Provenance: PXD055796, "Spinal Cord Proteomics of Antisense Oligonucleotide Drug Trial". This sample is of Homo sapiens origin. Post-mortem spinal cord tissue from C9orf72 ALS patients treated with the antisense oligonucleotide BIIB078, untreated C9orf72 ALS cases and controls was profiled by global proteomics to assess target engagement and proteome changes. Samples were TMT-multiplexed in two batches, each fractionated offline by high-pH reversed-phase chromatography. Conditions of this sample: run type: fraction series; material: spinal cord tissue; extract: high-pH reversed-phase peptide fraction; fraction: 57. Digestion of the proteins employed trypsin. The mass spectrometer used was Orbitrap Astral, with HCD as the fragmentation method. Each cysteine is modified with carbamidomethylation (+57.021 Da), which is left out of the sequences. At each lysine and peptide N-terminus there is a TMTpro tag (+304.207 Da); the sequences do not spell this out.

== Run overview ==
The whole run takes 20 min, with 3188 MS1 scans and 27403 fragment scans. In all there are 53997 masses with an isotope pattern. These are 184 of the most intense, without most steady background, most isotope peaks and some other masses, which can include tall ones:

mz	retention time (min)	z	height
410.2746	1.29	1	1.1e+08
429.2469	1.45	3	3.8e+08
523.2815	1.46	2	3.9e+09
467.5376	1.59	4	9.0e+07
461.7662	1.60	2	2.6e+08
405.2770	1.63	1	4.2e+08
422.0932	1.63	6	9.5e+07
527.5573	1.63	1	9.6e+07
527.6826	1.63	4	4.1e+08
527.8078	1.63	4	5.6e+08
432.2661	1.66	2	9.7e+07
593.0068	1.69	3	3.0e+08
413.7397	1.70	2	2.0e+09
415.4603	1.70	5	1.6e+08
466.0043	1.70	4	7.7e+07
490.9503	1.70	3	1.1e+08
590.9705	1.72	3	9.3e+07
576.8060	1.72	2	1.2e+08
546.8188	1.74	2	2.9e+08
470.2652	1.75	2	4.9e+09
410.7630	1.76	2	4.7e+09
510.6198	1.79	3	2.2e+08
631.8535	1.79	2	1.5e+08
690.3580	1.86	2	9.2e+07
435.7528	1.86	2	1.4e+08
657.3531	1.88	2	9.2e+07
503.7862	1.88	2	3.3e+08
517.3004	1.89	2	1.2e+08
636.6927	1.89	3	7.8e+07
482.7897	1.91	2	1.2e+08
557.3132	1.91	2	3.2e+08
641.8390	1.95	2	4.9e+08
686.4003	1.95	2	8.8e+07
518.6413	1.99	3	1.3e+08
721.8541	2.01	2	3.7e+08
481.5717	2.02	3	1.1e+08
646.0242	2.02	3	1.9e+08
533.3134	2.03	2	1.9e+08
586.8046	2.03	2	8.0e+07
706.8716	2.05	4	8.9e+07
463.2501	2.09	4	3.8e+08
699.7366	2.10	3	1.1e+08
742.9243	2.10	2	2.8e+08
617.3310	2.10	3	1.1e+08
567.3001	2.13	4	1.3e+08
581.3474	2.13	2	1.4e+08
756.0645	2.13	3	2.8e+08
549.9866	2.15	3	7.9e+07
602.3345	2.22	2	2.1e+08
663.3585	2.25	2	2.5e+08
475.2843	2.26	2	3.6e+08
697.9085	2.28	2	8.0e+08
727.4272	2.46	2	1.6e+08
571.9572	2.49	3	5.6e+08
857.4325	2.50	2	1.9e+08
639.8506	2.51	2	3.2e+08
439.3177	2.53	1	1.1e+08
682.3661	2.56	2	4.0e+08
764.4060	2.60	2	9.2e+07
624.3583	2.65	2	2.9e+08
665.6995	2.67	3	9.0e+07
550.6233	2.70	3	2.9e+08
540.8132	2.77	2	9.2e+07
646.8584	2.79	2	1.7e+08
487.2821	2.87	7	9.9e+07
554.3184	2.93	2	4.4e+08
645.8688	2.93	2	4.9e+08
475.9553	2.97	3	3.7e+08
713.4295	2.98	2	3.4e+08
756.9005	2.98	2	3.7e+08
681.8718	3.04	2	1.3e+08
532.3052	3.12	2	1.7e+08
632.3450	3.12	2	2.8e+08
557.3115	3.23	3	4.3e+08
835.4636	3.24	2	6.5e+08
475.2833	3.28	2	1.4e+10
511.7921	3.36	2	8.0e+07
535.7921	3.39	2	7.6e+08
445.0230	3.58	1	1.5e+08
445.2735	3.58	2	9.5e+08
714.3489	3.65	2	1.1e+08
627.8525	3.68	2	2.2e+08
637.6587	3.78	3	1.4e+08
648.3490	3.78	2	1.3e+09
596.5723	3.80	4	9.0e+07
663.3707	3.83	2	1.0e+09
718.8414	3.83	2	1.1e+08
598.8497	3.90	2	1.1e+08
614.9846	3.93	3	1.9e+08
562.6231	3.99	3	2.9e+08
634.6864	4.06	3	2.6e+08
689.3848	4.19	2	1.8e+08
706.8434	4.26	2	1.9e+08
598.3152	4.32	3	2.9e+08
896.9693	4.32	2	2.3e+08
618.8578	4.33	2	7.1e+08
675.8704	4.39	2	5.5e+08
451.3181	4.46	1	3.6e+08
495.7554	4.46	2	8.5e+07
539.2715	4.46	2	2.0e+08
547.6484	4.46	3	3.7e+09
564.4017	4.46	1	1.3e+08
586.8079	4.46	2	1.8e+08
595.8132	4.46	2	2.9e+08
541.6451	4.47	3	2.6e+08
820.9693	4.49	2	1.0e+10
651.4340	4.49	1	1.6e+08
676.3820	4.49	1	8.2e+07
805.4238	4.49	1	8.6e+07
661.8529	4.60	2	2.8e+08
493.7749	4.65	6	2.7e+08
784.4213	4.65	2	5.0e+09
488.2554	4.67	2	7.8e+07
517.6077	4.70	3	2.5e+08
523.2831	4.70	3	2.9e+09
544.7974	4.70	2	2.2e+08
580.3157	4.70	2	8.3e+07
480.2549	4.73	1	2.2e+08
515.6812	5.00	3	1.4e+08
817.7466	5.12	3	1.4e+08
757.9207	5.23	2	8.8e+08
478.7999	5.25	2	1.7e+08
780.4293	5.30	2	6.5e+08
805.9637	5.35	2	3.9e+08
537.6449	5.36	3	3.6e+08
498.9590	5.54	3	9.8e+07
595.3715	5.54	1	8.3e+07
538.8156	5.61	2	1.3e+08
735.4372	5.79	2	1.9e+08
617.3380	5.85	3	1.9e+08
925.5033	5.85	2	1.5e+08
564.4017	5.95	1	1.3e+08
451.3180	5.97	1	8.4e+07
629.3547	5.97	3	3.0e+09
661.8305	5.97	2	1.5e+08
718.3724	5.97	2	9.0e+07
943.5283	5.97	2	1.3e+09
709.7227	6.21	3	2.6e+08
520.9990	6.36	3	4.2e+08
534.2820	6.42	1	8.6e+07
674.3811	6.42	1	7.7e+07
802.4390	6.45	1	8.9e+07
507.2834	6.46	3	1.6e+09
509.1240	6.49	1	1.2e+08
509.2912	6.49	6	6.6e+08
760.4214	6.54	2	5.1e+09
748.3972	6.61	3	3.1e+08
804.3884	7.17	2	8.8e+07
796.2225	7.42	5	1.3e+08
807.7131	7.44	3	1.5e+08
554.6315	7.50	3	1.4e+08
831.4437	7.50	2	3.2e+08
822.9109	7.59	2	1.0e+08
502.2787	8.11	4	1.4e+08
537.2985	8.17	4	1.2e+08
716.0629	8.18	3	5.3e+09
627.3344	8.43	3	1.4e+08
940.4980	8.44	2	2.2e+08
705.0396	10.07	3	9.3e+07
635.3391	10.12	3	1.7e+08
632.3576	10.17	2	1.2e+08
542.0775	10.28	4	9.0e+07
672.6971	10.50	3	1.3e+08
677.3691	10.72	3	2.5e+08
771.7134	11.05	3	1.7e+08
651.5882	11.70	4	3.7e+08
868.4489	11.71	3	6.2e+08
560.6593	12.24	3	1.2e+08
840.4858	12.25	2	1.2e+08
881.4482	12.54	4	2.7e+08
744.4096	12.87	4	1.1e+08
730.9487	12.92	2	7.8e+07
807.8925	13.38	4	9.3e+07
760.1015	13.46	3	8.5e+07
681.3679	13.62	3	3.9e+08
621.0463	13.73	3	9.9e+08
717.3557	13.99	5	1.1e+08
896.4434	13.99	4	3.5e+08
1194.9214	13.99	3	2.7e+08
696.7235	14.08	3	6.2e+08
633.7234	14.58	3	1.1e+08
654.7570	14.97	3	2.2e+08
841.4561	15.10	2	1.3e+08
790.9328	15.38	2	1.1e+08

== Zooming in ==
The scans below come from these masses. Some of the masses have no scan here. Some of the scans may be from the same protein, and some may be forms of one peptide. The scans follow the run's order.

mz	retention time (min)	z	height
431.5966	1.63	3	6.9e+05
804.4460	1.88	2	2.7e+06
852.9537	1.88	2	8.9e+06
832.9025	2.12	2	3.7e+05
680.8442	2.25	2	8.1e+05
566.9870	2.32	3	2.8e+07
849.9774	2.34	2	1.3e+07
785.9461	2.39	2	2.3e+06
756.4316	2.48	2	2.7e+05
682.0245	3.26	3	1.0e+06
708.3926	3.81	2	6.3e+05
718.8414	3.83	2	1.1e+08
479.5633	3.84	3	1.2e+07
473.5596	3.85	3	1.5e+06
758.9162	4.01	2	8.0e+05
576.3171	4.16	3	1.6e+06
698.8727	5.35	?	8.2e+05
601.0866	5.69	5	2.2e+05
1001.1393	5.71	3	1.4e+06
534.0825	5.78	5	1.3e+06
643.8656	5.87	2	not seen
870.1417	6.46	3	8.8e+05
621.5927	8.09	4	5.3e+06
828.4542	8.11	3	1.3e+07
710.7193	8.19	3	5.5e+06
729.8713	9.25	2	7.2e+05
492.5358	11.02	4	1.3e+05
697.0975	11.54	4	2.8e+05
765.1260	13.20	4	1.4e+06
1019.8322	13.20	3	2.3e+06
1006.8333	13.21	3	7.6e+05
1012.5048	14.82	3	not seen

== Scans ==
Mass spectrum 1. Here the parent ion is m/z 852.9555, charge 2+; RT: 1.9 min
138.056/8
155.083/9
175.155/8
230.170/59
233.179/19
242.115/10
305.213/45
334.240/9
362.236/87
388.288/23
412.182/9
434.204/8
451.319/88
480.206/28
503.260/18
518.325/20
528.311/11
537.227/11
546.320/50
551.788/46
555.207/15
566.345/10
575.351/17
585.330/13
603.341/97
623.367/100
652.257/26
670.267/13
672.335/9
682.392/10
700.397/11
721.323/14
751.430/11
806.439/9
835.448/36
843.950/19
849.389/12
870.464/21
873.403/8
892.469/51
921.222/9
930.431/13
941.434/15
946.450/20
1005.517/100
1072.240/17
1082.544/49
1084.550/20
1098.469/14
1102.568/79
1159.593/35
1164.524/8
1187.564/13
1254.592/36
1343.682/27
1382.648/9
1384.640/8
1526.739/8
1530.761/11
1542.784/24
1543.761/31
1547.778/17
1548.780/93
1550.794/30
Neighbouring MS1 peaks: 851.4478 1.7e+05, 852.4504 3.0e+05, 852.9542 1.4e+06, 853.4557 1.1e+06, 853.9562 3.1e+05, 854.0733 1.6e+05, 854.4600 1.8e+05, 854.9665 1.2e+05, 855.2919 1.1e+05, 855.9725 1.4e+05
Shortlist: no reliable match

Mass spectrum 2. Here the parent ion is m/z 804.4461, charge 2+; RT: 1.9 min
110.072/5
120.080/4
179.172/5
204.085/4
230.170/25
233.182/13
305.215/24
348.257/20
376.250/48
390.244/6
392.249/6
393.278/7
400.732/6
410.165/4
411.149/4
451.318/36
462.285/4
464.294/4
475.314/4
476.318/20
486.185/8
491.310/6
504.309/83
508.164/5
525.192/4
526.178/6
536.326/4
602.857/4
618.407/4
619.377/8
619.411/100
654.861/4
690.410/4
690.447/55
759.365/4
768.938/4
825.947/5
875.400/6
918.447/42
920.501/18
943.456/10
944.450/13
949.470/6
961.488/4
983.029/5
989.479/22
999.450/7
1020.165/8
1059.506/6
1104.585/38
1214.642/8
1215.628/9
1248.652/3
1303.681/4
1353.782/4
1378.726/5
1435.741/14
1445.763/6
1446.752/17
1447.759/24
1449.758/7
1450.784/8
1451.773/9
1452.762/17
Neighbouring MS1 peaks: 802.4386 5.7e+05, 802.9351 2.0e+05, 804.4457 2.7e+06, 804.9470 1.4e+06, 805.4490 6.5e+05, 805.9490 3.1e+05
Shortlist: {"AQPSDN[+0.9840]APAK": 0.99}
Identified fragments: 451.318 (y(1)); 619.411 (y(3)); 690.447 (y(4)); 920.501 (y(6)); 1104.585 (y(8)); 376.250 (b(1)); 504.309 (b(2)); 918.447 (b(6)); 989.479 (b(7)); 1214.642 (y(9)-H2O); 1215.628 (y(9)-NH3); 348.257 (a(1)); 476.318 (a(2)); 961.488 (a(7)); 486.185 (internal PSDN[+0.9840]A); 305.215 (cleaved tag)

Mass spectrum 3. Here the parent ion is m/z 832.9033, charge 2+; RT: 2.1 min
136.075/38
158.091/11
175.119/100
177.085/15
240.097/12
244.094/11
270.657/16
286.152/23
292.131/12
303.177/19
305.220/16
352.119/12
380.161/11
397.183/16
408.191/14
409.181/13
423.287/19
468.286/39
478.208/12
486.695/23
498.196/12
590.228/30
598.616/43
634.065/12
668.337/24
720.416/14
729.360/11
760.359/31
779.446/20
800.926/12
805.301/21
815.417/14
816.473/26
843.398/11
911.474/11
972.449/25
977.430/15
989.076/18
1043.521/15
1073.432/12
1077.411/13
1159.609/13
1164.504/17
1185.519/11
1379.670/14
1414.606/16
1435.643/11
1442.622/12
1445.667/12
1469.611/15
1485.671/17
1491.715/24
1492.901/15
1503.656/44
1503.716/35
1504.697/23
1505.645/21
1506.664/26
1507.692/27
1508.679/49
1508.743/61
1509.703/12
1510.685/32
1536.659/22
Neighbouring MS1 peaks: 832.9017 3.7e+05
Shortlist: {"YCTNEVYQQR": 0.99}
Identified fragments: 175.119 (y(1)); 303.177 (y(2)); 468.286 (b(1)); 729.360 (b(3)); 843.398 (b(4)); 972.449 (b(5)); 158.091 (y(1)-NH3); 286.152 (y(2)-NH3); 136.075 (immonium Y)

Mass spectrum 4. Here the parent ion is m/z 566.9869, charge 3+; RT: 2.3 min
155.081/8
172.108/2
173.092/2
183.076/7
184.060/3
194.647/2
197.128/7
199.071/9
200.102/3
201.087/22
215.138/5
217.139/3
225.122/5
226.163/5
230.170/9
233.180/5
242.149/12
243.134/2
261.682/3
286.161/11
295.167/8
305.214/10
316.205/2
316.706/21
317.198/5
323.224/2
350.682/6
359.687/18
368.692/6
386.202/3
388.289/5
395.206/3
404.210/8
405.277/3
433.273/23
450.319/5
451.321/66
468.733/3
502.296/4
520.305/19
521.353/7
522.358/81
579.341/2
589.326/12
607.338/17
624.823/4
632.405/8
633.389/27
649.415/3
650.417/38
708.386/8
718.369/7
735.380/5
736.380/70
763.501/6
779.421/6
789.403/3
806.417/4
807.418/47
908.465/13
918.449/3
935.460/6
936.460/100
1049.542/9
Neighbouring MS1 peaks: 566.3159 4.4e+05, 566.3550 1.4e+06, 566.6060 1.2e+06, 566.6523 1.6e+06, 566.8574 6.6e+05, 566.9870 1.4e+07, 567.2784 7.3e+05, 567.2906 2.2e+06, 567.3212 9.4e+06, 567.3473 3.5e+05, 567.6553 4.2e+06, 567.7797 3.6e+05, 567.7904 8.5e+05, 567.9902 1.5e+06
Shortlist: {"QSSEAEIQAK": 0.99}
Identified fragments: 451.321 (y(1)); 226.163 (y(1)++); 522.358 (y(2)); 261.682 (y(2)++); 650.417 (y(3)); 763.501 (y(4)); 433.273 (b(1)); 520.305 (b(2)); 607.338 (b(3)); 736.380 (b(4)); 807.418 (b(5)); 936.460 (b(6)); 1049.542 (b(7)); 632.405 (y(3)-H2O); 633.389 (y(3)-NH3); 317.198 (y(3)-NH3++); 502.296 (b(2)-H2O); 589.326 (b(3)-H2O); 718.369 (b(4)-H2O); 789.403 (b(5)-H2O); 918.449 (b(6)-H2O); 405.277 (a(1)); 579.341 (a(3)); 708.386 (a(4)); 779.421 (a(5)); 908.465 (a(6)); 172.108 (internal QA-CO); 173.092 (internal EA-CO); 183.076 (internal EA-H2O); 200.102 (internal QA); 201.087 (internal EA); 215.138 (internal EI-CO); 225.122 (internal EI-H2O); 242.149 (internal IQ); 243.134 (internal EI); 305.214 (cleaved tag)

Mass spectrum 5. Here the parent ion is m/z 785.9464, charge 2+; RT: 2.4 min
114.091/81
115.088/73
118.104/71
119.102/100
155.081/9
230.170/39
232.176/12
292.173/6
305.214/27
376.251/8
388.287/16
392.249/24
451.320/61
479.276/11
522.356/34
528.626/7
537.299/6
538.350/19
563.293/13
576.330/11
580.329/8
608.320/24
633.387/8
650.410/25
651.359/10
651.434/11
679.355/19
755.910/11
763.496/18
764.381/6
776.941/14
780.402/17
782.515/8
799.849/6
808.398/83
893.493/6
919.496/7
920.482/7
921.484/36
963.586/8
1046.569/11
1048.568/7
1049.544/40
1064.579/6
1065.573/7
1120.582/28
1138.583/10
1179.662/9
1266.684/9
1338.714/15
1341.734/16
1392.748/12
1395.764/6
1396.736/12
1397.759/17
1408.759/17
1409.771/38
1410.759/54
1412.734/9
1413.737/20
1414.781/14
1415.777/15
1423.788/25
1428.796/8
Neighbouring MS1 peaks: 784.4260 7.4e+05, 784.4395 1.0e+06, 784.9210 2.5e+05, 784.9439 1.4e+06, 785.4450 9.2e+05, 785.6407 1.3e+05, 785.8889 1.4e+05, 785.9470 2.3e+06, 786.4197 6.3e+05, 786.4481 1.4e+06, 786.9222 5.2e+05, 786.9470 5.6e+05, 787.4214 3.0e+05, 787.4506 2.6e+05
Relative to scan 4, the neutral mass is about 128.06 Da lighter. Shared peaks include that scan's y(1), y(2), y(3) and y(4). Shifted by that mass: that scan's b(2) to 392.249 (b(1) here), b(3) to 479.276 (b(2) here), b(4) to 608.320 (b(3) here), b(5) to 679.355 (b(4) here), b(6) to 808.398 (b(5) here).
Shortlist: {"SSEAEIQAK": 0.99}
Identified fragments: 451.320 (y(1)); 522.356 (y(2)); 650.410 (y(3)); 763.496 (y(4)); 963.586 (y(6)); 1179.662 (y(8)); 392.249 (b(1)); 479.276 (b(2)); 608.320 (b(3)); 679.355 (b(4)); 808.398 (b(5)); 921.484 (b(6)); 1049.544 (b(7)); 1120.582 (b(8)); 633.387 (y(3)-NH3); 580.329 (a(3)); 651.359 (a(4)); 780.402 (a(5)); 893.493 (a(6)); 776.941 (p-H2O++); 305.214 (cleaved tag)

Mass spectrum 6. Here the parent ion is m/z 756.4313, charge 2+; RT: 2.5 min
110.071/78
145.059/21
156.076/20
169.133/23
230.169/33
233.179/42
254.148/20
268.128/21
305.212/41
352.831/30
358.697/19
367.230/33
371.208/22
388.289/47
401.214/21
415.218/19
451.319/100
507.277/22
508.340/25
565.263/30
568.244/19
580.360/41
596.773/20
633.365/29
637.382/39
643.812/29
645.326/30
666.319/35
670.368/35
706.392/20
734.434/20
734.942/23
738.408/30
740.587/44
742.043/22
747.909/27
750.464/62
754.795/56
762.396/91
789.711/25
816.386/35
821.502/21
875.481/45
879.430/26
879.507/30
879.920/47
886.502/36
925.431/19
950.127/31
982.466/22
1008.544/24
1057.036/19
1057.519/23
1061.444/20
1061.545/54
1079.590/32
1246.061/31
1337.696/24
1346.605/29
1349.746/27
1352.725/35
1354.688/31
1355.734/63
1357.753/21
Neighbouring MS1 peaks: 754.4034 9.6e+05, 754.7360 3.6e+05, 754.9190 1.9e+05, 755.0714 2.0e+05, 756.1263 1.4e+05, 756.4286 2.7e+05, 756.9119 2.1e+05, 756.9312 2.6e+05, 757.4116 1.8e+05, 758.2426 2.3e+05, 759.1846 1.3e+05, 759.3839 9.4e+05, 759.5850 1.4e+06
Shortlist: {"QAEEIGEK": 0.99}
Identified fragments: 451.319 (y(1)); 580.360 (y(2)); 637.382 (y(3)); 750.464 (y(4)); 879.507 (y(5)); 1008.544 (y(6)); 1079.590 (y(7)); 762.396 (b(4)); 875.481 (b(5)); 1061.545 (b(7)); 367.230 (y(4)-NH3++); 747.909 (p-NH3++); 305.212 (cleaved tag)

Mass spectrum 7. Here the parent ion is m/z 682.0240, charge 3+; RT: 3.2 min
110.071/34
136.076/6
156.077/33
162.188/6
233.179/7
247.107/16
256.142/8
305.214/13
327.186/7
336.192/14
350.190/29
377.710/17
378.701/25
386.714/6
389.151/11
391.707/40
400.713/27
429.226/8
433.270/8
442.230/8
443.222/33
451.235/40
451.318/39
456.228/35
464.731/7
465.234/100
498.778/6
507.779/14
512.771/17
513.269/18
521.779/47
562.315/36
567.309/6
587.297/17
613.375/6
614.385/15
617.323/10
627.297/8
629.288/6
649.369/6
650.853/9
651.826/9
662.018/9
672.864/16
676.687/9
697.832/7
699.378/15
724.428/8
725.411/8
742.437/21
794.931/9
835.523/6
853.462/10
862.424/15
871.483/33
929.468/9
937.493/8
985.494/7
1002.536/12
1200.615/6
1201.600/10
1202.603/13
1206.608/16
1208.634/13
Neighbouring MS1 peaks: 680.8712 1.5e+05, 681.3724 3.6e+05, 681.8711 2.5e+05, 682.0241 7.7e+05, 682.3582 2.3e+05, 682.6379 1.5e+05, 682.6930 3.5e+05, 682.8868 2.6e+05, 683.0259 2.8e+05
Shortlist: {"QEHTELMEQYK": 0.99}
Identified fragments: 451.318 (y(1)); 614.385 (y(2)); 742.437 (y(3)); 871.483 (y(4)); 1002.536 (y(5)); 433.270 (b(1)); 562.315 (b(2)); 699.378 (b(3)); 350.190 (b(3)++); 400.713 (b(4)++); 929.468 (b(5)); 465.234 (b(5)++); 521.779 (b(6)++); 587.297 (b(7)++); 651.826 (b(8)++); 724.428 (y(3)-H2O); 725.411 (y(3)-NH3); 853.462 (y(4)-H2O); 985.494 (y(5)-NH3); 391.707 (b(4)-H2O++); 456.228 (b(5)-H2O++); 512.771 (b(6)-H2O++); 513.269 (b(6)-NH3++); 389.151 (internal MEQ); 110.071 (immonium H); 136.076 (immonium Y); 305.214 (cleaved tag)

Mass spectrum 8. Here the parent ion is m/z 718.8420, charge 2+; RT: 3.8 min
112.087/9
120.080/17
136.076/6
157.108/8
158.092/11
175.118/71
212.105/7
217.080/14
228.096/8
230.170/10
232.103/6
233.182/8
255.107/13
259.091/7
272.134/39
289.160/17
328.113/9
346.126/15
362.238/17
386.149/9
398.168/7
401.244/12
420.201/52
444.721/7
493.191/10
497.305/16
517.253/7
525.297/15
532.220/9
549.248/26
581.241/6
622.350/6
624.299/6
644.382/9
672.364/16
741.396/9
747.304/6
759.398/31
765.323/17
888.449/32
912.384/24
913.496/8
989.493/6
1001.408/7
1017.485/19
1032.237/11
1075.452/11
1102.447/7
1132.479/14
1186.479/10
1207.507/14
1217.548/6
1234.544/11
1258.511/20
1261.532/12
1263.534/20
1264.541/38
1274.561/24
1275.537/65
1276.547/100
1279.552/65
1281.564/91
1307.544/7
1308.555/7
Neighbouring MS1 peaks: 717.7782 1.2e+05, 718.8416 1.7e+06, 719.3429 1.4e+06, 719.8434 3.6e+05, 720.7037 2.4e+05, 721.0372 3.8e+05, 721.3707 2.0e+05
Shortlist: {"GYFSEEMNR": 0.99}
Identified fragments: 175.118 (y(1)); 289.160 (y(2)); 420.201 (y(3)); 549.248 (y(4)); 765.323 (y(6)); 912.384 (y(7)); 1075.452 (y(8)); 362.238 (b(1)); 525.297 (b(2)); 672.364 (b(3)); 759.398 (b(4)); 888.449 (b(5)); 1017.485 (b(6)); 157.108 (y(1)-H2O); 158.092 (y(1)-NH3); 272.134 (y(2)-NH3); 532.220 (y(4)-NH3); 747.304 (y(6)-H2O); 741.396 (b(4)-H2O); 497.305 (a(2)); 644.382 (a(3)); 989.493 (a(6)); 328.113 (internal SEE-H2O); 346.126 (internal SEE); 398.168 (internal YFS); 493.191 (internal FSEE); 112.087 (immonium R-NH3); 120.080 (immonium F); 136.076 (immonium Y)

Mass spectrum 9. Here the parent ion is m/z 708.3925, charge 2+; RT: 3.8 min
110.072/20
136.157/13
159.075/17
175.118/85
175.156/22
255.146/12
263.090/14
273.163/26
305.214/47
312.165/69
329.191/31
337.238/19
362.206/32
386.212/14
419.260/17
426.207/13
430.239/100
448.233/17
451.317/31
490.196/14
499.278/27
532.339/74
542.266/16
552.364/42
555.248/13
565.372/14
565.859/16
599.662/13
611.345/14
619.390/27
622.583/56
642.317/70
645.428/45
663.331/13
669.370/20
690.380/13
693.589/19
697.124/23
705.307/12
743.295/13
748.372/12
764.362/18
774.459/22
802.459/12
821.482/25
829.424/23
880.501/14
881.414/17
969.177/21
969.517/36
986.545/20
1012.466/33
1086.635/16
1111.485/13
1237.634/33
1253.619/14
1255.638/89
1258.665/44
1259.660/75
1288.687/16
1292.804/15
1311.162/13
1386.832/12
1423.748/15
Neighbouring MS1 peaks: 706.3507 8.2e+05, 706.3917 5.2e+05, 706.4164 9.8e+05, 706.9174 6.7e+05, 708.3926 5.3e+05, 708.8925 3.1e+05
Shortlist: {"GGLIEPDTPGR": 0.99}
Identified fragments: 175.118 (y(1)); 329.191 (y(3)); 430.239 (y(4)); 642.317 (y(6)); 419.260 (b(2)); 532.339 (b(3)); 645.428 (b(4)); 774.459 (b(5)); 986.545 (b(7)); 312.165 (y(3)-NH3); 305.214 (cleaved tag)

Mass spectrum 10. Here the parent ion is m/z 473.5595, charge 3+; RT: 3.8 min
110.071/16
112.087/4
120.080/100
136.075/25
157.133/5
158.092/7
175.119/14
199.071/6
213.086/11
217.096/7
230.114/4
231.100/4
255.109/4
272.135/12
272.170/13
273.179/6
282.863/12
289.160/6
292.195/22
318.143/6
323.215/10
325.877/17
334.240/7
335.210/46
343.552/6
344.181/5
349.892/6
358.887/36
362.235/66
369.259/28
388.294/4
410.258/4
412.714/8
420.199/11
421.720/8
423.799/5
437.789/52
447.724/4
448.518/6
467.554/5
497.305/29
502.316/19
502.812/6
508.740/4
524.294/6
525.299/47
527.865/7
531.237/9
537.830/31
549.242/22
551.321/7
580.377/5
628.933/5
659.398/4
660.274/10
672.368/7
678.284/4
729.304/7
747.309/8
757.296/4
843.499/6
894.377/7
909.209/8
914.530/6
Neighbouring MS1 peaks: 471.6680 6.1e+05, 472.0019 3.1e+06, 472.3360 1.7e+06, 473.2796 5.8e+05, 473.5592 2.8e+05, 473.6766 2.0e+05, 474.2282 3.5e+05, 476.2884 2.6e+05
Compared with scan 8, the neutral mass is about 18.01 Da lighter. The peaks in common include scan 8's b(1), b(2), b(3), y(1), y(2), y(3) and y(4). Shifted by that mass: that scan's y(6) to 747.309, y(7) to 894.377.
Shortlist: {"GYFS[-18.0106]EEMNR": 0.60, "GYFSE[-18.0106]EMNR": 0.25}
Identified fragments under the best match: 175.119 (y(1)); 289.160 (y(2)); 420.199 (y(3)); 549.242 (y(4)); 678.284 (y(5)); 747.309 (y(6)); 894.377 (y(7)); 362.235 (b(1)); 525.299 (b(2)); 672.368 (b(3)); 158.092 (y(1)-NH3); 272.135 (y(2)-NH3); 531.237 (y(4)-H2O); 660.274 (y(5)-H2O); 729.304 (y(6)-H2O); 334.240 (a(1)); 497.305 (a(2)); 467.554 (p-H2O+++); 199.071 (internal S[-18.0106]E); 217.096 (internal FS[-18.0106]); 112.087 (immonium R-NH3); 120.080 (immonium F); 136.075 (immonium Y)

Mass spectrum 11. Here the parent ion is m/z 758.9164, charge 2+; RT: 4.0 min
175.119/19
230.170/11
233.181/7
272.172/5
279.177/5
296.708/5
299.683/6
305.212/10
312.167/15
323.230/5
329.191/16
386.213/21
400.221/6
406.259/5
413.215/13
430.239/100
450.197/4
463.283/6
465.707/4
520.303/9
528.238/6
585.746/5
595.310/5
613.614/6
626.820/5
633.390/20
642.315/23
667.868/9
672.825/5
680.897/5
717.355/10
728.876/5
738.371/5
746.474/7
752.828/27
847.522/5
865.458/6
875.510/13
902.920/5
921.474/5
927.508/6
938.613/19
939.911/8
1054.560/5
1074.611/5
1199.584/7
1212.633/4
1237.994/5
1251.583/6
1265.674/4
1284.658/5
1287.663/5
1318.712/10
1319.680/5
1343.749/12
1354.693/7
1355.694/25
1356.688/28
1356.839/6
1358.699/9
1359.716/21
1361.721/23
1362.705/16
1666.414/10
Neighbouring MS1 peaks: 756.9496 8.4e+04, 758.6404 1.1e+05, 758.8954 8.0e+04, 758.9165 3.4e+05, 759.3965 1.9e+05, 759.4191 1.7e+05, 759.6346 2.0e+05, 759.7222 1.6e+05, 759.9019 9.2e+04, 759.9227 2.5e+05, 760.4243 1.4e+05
Compared with scan 9, this peptide measures about 101.05 Da heavier. The peaks in common include that scan's y(1), y(3), y(4) and y(6). Moved by the same mass: that scan's b(2) to 520.303 (b(3) here), b(3) to 633.390 (b(4) here), b(4) to 746.474 (b(5) here), b(5) to 875.510 (b(6) here).
Shortlist: {"TGGLIEPDTPGR": 0.99}
Identified fragments: 175.119 (y(1)); 329.191 (y(3)); 430.239 (y(4)); 642.315 (y(6)); 1054.560 (y(10)); 406.259 (b(1)); 463.283 (b(2)); 520.303 (b(3)); 633.390 (b(4)); 746.474 (b(5)); 875.510 (b(6)); 312.167 (y(3)-NH3); 413.215 (y(4)-NH3); 528.238 (y(5)-NH3); 847.522 (a(6)); 305.212 (cleaved tag)

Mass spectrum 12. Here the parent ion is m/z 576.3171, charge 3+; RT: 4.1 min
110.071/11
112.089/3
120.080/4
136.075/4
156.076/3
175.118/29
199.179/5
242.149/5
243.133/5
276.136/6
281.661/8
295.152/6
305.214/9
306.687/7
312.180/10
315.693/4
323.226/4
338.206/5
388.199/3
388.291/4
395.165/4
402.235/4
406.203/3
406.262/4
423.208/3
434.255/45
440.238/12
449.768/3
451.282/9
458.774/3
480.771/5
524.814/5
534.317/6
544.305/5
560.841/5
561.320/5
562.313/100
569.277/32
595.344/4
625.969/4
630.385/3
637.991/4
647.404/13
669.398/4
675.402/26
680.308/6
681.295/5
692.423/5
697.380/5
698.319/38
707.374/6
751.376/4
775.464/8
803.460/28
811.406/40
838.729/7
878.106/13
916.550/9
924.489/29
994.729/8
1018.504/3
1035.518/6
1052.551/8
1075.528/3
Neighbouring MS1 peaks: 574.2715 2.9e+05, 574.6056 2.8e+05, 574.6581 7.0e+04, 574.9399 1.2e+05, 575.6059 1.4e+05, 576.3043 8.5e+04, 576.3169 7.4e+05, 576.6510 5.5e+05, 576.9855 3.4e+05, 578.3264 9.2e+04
Shortlist: {"EQLQLLEEQHR": 0.99}
Identified fragments: 175.118 (y(1)); 312.180 (y(2)); 440.238 (y(3)); 569.277 (y(4)); 698.319 (y(5)); 811.406 (y(6)); 406.203 (y(6)++); 924.489 (y(7)); 1052.551 (y(8)); 434.255 (b(1)); 562.313 (b(2)); 675.402 (b(3)); 803.460 (b(4)); 916.550 (b(5)); 295.152 (y(2)-NH3); 423.208 (y(3)-NH3); 276.136 (y(4)-H2O++); 680.308 (y(5)-H2O); 681.295 (y(5)-NH3); 1035.518 (y(8)-NH3); 544.305 (b(2)-H2O); 406.262 (a(1)); 534.317 (a(2)); 647.404 (a(3)); 775.464 (a(4)); 242.149 (internal QL); 243.133 (internal LE); 395.165 (internal EQH); 110.071 (immonium H); 305.214 (cleaved tag)

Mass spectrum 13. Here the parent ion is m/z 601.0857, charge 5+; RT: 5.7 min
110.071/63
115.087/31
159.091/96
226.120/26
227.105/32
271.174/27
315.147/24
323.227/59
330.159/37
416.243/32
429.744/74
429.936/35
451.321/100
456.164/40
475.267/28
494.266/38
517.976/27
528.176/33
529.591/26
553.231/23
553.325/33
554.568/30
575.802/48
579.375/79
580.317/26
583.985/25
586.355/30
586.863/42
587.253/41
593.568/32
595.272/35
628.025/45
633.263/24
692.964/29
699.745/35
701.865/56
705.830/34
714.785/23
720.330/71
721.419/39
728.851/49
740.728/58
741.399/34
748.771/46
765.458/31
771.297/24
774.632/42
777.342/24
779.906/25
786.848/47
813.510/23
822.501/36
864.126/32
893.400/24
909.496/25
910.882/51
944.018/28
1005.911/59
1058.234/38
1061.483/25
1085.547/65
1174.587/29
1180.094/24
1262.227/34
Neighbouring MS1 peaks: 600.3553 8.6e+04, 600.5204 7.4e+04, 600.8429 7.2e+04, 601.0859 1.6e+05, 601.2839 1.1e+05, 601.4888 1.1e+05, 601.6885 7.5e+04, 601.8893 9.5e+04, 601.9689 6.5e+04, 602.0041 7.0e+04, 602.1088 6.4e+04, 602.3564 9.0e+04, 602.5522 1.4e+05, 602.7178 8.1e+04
Shortlist: {"GPVYHEYCECPEDPQAWQK": 0.99}
Identified fragments: 451.321 (y(1)); 579.375 (y(2)); 765.458 (y(3)); 701.865 (y(9)++); 721.419 (b(4)); 429.744 (b(5)++); 494.266 (b(6)++); 575.802 (b(7)++); 720.330 (b(9)++); 110.071 (immonium H); 159.091 (immonium W)

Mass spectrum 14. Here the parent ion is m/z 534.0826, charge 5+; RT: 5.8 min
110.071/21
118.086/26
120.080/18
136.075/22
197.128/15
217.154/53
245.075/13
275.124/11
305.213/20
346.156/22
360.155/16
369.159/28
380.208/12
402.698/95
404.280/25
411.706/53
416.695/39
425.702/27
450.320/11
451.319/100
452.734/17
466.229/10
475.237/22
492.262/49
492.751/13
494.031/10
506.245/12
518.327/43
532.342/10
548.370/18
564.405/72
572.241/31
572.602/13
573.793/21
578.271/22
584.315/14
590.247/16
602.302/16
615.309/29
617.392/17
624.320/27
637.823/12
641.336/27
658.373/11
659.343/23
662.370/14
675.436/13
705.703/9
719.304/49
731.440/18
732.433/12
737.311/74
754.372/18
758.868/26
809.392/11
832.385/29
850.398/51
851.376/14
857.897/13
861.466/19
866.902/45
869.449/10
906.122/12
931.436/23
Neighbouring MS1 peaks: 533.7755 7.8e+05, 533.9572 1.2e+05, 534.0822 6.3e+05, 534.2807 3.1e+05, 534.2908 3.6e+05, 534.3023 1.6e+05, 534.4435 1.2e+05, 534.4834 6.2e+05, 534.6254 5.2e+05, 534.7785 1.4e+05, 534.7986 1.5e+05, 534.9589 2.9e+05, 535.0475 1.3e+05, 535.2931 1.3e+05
Shortlist: {"VQAQHDYTAT[-18.0106]DTDELQLK": 0.40, "VQAQHDYT[-18.0106]ATDTDELQLK": 0.25, "VQAQHDYTATD[-18.0106]TDELQLK": 0.20, "VQAQHDYTATDT[-18.0106]DELQLK": 0.10}
Identified fragments under the best match: 451.319 (y(1)); 564.405 (y(2)); 404.280 (b(1)); 532.342 (b(2)); 731.440 (b(4)); 492.262 (b(6)++); 573.793 (b(7)++); 624.320 (b(8)++); 758.868 (b(11)++); 809.392 (b(12)++); 866.902 (b(13)++); 931.436 (b(14)++); 675.436 (y(3)-NH3); 615.309 (b(8)-H2O++); 857.897 (b(13)-H2O++); 110.071 (immonium H); 136.075 (immonium Y); 305.213 (cleaved tag)

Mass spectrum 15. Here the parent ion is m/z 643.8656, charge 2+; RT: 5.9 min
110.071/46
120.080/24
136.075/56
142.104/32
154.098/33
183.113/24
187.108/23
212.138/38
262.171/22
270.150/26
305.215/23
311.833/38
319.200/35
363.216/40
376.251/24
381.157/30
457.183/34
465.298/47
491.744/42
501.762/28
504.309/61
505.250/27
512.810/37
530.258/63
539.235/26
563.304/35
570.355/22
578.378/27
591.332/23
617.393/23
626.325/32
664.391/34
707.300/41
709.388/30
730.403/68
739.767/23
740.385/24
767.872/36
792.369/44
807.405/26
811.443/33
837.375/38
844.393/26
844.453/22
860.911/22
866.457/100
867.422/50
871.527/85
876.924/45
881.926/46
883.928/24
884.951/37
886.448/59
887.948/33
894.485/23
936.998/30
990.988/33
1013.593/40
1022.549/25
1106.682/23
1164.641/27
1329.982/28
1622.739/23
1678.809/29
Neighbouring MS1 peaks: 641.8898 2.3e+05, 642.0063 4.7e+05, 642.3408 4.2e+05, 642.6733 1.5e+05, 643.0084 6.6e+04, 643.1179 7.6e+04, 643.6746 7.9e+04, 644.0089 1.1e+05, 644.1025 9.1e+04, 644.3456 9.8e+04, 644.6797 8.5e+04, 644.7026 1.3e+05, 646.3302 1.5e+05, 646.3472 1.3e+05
Shortlist: {"AQLEPVASPA": 0.45, "anything else": 0.55}
Identified fragments: 187.108 (y(2)); 376.251 (b(1)); 504.309 (b(2)); 617.393 (b(3)); 1013.593 (b(7)); 305.215 (cleaved tag)

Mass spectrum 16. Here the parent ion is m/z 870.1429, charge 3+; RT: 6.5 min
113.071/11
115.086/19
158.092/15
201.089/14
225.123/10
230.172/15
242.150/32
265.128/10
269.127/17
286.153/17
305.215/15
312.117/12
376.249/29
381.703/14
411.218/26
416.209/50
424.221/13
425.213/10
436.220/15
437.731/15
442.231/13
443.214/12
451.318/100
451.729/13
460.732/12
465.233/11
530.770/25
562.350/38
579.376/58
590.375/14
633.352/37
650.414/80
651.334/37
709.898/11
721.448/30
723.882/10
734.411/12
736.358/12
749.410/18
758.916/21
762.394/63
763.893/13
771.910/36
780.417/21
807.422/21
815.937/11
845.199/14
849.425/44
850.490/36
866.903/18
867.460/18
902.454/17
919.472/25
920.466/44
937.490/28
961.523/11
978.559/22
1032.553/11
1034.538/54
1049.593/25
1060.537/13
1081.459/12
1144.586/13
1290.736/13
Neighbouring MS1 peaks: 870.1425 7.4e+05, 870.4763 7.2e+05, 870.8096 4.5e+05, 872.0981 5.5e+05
Shortlist: {"AEQESAR[+0.9840]QLQLAQEAAQK": 0.95}
Identified fragments: 451.318 (y(1)); 579.376 (y(2)); 650.414 (y(3)); 721.448 (y(4)); 850.490 (y(5)); 978.559 (y(6)); 1049.593 (y(7)); 1290.736 (y(9)); 376.249 (b(1)); 633.352 (b(3)); 762.394 (b(4)); 849.425 (b(5)); 920.466 (b(6)); 723.882 (b(10)++); 780.417 (b(11)++); 815.937 (b(12)++); 562.350 (y(2)-NH3); 961.523 (y(6)-NH3); 1032.553 (y(7)-NH3); 902.454 (b(6)-H2O); 1060.537 (b(7)-NH3); 530.770 (b(7)-NH3++); 651.334 (b(9)-NH3++); 771.910 (b(11)-NH3++); 807.422 (b(12)-NH3++); 201.089 (internal EA); 242.150 (internal QL); 286.153 (internal R[+0.9840]Q); 442.231 (internal LAQE); 305.215 (cleaved tag)

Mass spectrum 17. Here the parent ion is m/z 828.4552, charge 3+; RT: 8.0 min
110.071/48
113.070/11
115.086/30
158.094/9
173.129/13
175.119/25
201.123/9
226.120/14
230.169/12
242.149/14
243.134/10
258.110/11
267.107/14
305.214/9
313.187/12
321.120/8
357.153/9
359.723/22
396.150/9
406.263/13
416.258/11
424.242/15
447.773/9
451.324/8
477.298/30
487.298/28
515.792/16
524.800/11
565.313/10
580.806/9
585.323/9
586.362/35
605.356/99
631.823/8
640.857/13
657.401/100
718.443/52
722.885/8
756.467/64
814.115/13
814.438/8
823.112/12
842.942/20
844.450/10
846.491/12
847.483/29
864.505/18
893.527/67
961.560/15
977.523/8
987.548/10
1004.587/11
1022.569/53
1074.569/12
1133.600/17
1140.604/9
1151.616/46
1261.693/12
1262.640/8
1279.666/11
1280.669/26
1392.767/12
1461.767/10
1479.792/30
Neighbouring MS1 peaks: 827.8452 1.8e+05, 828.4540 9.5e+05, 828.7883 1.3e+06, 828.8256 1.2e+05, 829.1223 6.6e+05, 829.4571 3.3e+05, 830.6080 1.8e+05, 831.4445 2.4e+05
Shortlist: {"TAQLER[+0.9840]SLQEEHVAVAQLR": 0.90}
Identified fragments: 175.119 (y(1)); 416.258 (y(3)); 487.298 (y(4)); 586.362 (y(5)); 657.401 (y(6)); 756.467 (y(7)); 893.527 (y(8)); 1022.569 (y(9)); 1151.616 (y(10)); 1279.666 (y(11)); 1392.767 (y(12)); 1479.792 (y(13)); 406.263 (b(1)); 477.298 (b(2)); 605.356 (b(3)); 718.443 (b(4)); 847.483 (b(5)); 1004.587 (b(6)); 1461.767 (b(10)); 158.094 (y(1)-NH3); 1133.600 (y(10)-H2O); 1262.640 (y(11)-NH3); 631.823 (y(11)-NH3++); 987.548 (b(6)-NH3); 1074.569 (b(7)-NH3); 722.885 (b(10)-NH3++); 173.129 (internal SL-CO); 201.123 (internal SL); 242.149 (internal QL); 243.134 (internal LE); 258.110 (internal QE); 267.107 (internal EH); 313.187 (internal AQL); 396.150 (internal EEH); 110.071 (immonium H); 305.214 (cleaved tag)

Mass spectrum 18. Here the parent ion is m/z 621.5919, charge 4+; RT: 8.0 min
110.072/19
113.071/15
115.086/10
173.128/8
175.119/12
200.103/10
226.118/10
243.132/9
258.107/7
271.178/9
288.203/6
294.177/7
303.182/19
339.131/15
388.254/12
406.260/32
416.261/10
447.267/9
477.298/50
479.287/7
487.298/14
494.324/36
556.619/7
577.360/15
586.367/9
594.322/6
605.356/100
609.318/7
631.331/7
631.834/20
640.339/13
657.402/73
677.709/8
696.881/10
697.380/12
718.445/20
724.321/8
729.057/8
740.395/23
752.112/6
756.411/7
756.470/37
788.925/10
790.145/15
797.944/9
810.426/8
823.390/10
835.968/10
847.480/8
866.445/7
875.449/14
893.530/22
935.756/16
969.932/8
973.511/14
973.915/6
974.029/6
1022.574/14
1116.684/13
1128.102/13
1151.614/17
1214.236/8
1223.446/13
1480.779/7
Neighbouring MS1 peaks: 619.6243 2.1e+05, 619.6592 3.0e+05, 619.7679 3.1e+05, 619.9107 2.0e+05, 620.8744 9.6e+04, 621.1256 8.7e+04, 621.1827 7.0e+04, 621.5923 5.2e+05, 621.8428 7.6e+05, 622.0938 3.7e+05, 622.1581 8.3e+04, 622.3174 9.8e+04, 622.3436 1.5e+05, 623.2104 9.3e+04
Same neutral mass as scan 17, in a different charge state and at about the same time. Recurring here: that scan's y(3), y(4), y(5), y(6), y(7), y(8), y(9) and y(10).
Shortlist: {"TAQLER[+0.9840]SLQEEHVAVAQLR": 0.99}
Identified fragments: 175.119 (y(1)); 288.203 (y(2)); 416.261 (y(3)); 487.298 (y(4)); 586.367 (y(5)); 657.402 (y(6)); 756.470 (y(7)); 893.530 (y(8)); 447.267 (y(8)++); 1022.574 (y(9)); 1151.614 (y(10)); 640.339 (y(11)++); 696.881 (y(12)++); 740.395 (y(13)++); 406.260 (b(1)); 477.298 (b(2)); 605.356 (b(3)); 718.445 (b(4)); 847.480 (b(5)); 271.178 (y(2)-NH3); 631.331 (y(11)-H2O++); 810.426 (y(14)-NH3++); 577.360 (a(3)); 200.103 (internal AQ); 243.132 (internal LE); 258.107 (internal QE); 110.072 (immonium H); 697.380 (y(12)++ 13C)

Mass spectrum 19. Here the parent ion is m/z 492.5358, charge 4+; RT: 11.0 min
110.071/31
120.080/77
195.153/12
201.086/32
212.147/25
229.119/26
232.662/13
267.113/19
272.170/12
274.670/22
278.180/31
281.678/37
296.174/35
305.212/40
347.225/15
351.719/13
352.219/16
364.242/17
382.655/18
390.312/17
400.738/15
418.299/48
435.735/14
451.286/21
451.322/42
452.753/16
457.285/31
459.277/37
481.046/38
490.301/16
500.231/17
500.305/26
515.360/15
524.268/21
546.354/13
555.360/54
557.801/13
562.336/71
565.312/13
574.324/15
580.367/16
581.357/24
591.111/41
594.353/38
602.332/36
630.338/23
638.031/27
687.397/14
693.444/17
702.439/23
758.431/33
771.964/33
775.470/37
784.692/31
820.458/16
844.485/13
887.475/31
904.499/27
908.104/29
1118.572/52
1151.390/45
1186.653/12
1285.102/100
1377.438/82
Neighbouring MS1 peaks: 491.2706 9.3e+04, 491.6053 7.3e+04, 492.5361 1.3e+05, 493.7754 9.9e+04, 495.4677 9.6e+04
Shortlist: {"ER[+0.9840]LAEVEAALEK": 0.50, "anything else": 0.50}
Identified fragments: 451.322 (y(1)); 580.367 (y(2)); 693.444 (y(3)); 347.225 (y(3)++); 296.174 (b(2)++); 775.470 (b(4)); 904.499 (b(5)); 452.753 (b(5)++); 602.332 (b(8)++); 281.678 (y(2)-H2O++); 574.324 (b(2)-NH3); 687.397 (b(3)-NH3); 758.431 (b(4)-NH3); 887.475 (b(5)-NH3); 557.801 (b(7)-H2O++); 305.212 (cleaved tag)

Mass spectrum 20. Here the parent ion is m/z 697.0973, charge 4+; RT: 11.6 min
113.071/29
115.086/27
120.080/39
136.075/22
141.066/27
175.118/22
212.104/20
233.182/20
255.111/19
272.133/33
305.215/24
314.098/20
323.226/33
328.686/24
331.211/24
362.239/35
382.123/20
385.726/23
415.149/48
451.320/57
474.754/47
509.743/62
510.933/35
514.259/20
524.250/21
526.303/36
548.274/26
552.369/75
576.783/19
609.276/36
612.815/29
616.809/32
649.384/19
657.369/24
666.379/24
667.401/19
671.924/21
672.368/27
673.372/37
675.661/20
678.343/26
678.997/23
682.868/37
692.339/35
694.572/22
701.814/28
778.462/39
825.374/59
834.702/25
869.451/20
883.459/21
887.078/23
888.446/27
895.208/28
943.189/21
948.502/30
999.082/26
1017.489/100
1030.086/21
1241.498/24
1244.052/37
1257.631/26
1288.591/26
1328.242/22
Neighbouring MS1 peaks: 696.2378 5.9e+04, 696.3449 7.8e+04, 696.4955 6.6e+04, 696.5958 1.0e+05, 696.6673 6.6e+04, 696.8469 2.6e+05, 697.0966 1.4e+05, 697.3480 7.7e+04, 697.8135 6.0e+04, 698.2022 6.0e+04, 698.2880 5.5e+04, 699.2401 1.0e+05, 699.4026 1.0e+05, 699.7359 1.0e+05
Shortlist: {"GYFSEEMN[+0.9840]RVLADPSDDTK at M+2": 0.85, "anything else": 0.15}
Identified fragments: 451.320 (y(1)); 552.369 (y(2)); 667.401 (y(3)); 869.451 (y(5)); 576.783 (y(8)++); 682.868 (y(10)++); 675.661 (y(15)+++); 362.239 (b(1)); 672.368 (b(3)); 888.446 (b(5)); 1017.489 (b(6)); 649.384 (y(3)-H2O); 948.502 (y(6)-H2O); 474.754 (y(6)-H2O++); 701.814 (b(9)-NH3++); 692.339 (p-NH3++++); 415.149 (internal DPSD); 120.080 (immonium F); 136.075 (immonium Y); 305.215 (cleaved tag); 673.372 (b(3) 13C)

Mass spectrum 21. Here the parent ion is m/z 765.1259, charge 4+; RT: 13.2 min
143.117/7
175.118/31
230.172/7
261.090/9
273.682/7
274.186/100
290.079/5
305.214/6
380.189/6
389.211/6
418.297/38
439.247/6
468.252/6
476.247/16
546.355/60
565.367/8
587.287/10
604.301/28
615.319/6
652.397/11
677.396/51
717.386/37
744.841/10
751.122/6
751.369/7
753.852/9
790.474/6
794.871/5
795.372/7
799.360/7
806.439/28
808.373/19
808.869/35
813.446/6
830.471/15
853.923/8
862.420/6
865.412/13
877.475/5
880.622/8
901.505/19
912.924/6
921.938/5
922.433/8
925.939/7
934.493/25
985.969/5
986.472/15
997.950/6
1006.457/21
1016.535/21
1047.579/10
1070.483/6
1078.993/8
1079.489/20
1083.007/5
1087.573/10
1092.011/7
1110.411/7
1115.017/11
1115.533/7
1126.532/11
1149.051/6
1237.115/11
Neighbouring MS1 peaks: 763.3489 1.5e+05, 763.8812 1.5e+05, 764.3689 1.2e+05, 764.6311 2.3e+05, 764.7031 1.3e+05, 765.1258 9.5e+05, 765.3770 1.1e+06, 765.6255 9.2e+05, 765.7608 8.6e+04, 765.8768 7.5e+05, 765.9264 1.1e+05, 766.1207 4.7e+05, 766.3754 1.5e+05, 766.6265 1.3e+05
Shortlist: {"LQMEAGLCEEQLNQADALLQSDVR, carrying a sodium ion in place of a proton (+21.982 Da) at an undetermined site": 0.90}
Identified fragments: 175.118 (y(1)); 274.186 (y(2)); 389.211 (y(3)); 476.247 (y(4)); 604.301 (y(5)); 717.386 (y(6)); 830.471 (y(7)); 901.505 (y(8)); 1016.535 (y(9)); 1087.573 (y(10)); 925.939 (y(16)++); 1126.532 (y(20)++); 418.297 (b(1)); 546.355 (b(2)); 677.396 (b(3)); 806.439 (b(4)); 877.475 (b(5)); 934.493 (b(6)); 1047.579 (b(7)); 813.446 (y(7)-NH3); 261.090 (internal ME); 290.079 (internal CE); 305.214 (cleaved tag)

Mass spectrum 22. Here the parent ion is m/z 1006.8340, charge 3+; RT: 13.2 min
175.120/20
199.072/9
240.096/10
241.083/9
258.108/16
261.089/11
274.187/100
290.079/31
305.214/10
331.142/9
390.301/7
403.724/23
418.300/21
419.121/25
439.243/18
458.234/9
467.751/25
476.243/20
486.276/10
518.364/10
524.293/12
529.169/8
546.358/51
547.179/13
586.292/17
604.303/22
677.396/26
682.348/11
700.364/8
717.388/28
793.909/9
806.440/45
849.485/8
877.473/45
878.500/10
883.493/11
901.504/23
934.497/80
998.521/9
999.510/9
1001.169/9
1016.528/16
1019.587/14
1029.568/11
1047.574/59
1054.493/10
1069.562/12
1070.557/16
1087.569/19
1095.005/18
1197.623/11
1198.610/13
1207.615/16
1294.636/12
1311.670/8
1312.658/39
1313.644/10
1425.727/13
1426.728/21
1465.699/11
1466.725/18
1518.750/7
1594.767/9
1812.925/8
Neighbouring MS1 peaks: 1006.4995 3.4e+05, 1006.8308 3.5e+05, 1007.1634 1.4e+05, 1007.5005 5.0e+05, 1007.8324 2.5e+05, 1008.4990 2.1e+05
Compared with scan 21, this peptide measures about 38.99 Da lighter. Shared peaks include scan 21's y(1), y(2), y(4), y(5), y(6), y(8), y(9) and y(10).
Shortlist: {"LQMEAGLCEEQLN[-17.0265]QADALLQSDVR": 0.55, "LQMEAGLCEEQLNQ[-17.0265]ADALLQSDVR": 0.20, "anything else": 0.25}
Identified fragments under the best match: 175.120 (y(1)); 274.187 (y(2)); 476.243 (y(4)); 604.303 (y(5)); 717.388 (y(6)); 901.504 (y(8)); 1016.528 (y(9)); 1087.569 (y(10)); 1312.658 (y(12)); 1425.727 (y(13)); 418.300 (b(1)); 546.358 (b(2)); 677.396 (b(3)); 806.440 (b(4)); 877.473 (b(5)); 934.497 (b(6)); 1047.574 (b(7)); 1207.615 (b(8)); 1465.699 (b(10)); 458.234 (y(4)-H2O); 586.292 (y(5)-H2O); 700.364 (y(6)-NH3); 883.493 (y(8)-H2O); 998.521 (y(9)-H2O); 999.510 (y(9)-NH3); 1069.562 (y(10)-H2O); 1070.557 (y(10)-NH3); 1197.623 (y(11)-H2O); 1198.610 (y(11)-NH3); 1294.636 (y(12)-H2O); 1029.568 (b(7)-H2O); 390.301 (a(1)); 518.364 (a(2)); 849.485 (a(5)); 1019.587 (a(7)); 1001.169 (p-NH3+++); 240.096 (internal EQ-H2O); 258.108 (internal EQ); 261.089 (internal ME); 290.079 (internal CE); 331.142 (internal GLC); 419.121 (internal CEE); 547.179 (internal CEEQ); 305.214 (cleaved tag); 1426.728 (y(13) 13C)

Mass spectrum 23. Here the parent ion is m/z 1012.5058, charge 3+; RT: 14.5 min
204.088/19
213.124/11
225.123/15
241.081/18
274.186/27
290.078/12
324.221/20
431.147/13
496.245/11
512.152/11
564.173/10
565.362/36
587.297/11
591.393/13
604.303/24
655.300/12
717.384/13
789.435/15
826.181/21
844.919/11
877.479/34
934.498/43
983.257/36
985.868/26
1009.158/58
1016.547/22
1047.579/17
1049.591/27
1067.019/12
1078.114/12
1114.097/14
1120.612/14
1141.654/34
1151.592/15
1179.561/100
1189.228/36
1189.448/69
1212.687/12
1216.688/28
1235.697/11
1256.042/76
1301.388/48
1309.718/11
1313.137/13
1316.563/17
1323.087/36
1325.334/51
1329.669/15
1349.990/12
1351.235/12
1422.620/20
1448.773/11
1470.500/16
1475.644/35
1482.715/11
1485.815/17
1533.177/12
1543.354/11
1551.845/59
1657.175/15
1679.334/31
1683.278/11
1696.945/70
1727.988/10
Compared with scan 21, the neutral mass is about 21.98 Da lighter. Recurring here: scan 21's b(5), b(6), b(7), y(2), y(5), y(6) and y(9).
Shortlist: {"LQMEAGLCEEQLNQADALLQSDVR": 0.90}
Identified fragments: 274.186 (y(2)); 604.303 (y(5)); 717.384 (y(6)); 1016.547 (y(9)); 1329.669 (y(12)); 877.479 (b(5)); 934.498 (b(6)); 1047.579 (b(7))

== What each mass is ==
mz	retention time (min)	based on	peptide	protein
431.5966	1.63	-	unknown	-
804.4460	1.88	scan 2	AQPSDN[+0.9840]APAK	BIN1
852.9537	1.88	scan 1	unknown	-
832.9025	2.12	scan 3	YCTNEVYQQR	ARHGEF26
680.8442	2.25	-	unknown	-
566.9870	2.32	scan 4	QSSEAEIQAK	PLEC
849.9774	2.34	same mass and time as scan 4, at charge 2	QSSEAEIQAK	PLEC
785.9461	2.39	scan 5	SSEAEIQAK	PLEC
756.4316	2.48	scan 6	QAEEIGEK	PLEC
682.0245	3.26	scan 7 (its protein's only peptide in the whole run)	QEHTELMEQYK	CALCOCO1 (rests on one peptide)
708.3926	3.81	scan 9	GGLIEPDTPGR	PLEC
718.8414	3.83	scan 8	GYFSEEMNR	PLEC
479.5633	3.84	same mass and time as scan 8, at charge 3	GYFSEEMNR	PLEC
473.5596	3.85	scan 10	GYFS[-18.0106]EEMNR (site uncertain)	PLEC
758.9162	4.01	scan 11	TGGLIEPDTPGR	PLEC
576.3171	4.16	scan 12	EQLQLLEEQHR	PLEC
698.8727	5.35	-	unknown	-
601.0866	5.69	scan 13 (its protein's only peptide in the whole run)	GPVYHEYCECPEDPQAWQK	POGLUT3 (rests on one peptide)
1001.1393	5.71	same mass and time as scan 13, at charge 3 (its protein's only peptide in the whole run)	GPVYHEYCECPEDPQAWQK	POGLUT3 (rests on one peptide)
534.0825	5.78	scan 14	VQAQHDYTAT[-18.0106]DTDELQLK (site uncertain)	BIN1
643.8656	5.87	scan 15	AQLEPVASPA (only a guess)	PLEC, if the peptide is right
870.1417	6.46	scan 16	AEQESAR[+0.9840]QLQLAQEAAQK	PLEC
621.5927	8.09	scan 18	TAQLER[+0.9840]SLQEEHVAVAQLR	PLEC
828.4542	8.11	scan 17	TAQLER[+0.9840]SLQEEHVAVAQLR	PLEC
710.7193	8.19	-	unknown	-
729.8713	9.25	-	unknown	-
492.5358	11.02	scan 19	ER[+0.9840]LAEVEAALEK (uncertain)	PLEC, if the peptide is right
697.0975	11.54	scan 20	GYFSEEMN[+0.9840]RVLADPSDDTK at M+2	PLEC
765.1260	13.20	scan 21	LQMEAGLCEEQLNQADALLQSDVR plus a sodium ion in place of a proton (+21.982 Da), site not determined	PLEC
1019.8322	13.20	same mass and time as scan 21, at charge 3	LQMEAGLCEEQLNQADALLQSDVR + a sodium ion in place of a proton (+21.982 Da) (site open)	PLEC
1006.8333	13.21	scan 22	LQMEAGLCEEQLN[-17.0265]QADALLQSDVR (uncertain)	PLEC, if the peptide is right
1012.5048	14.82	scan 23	LQMEAGLCEEQLNQADALLQSDVR	PLEC

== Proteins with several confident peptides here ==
- Scans 2 and 14: 2 peptides of Myc box-dependent-interacting protein 1 (BIN1, O00499). These scans cover residues 283-292 and 525-542 of its 593 residues.
- Scans 4, 5, 6, 8, 9, 10, 11, 12, 16, 17, 18, 20, 21 and 23: 11 peptides of Plectin (PLEC, Q15149). These scans cover residues 538-561, 1564-1573, 1726-1744, 2165-2182, 2546-2553, 2733-2743, 3629-3647 and 4531-4542 of its 4684 residues. Scans 15, 19 and 22 may belong here too.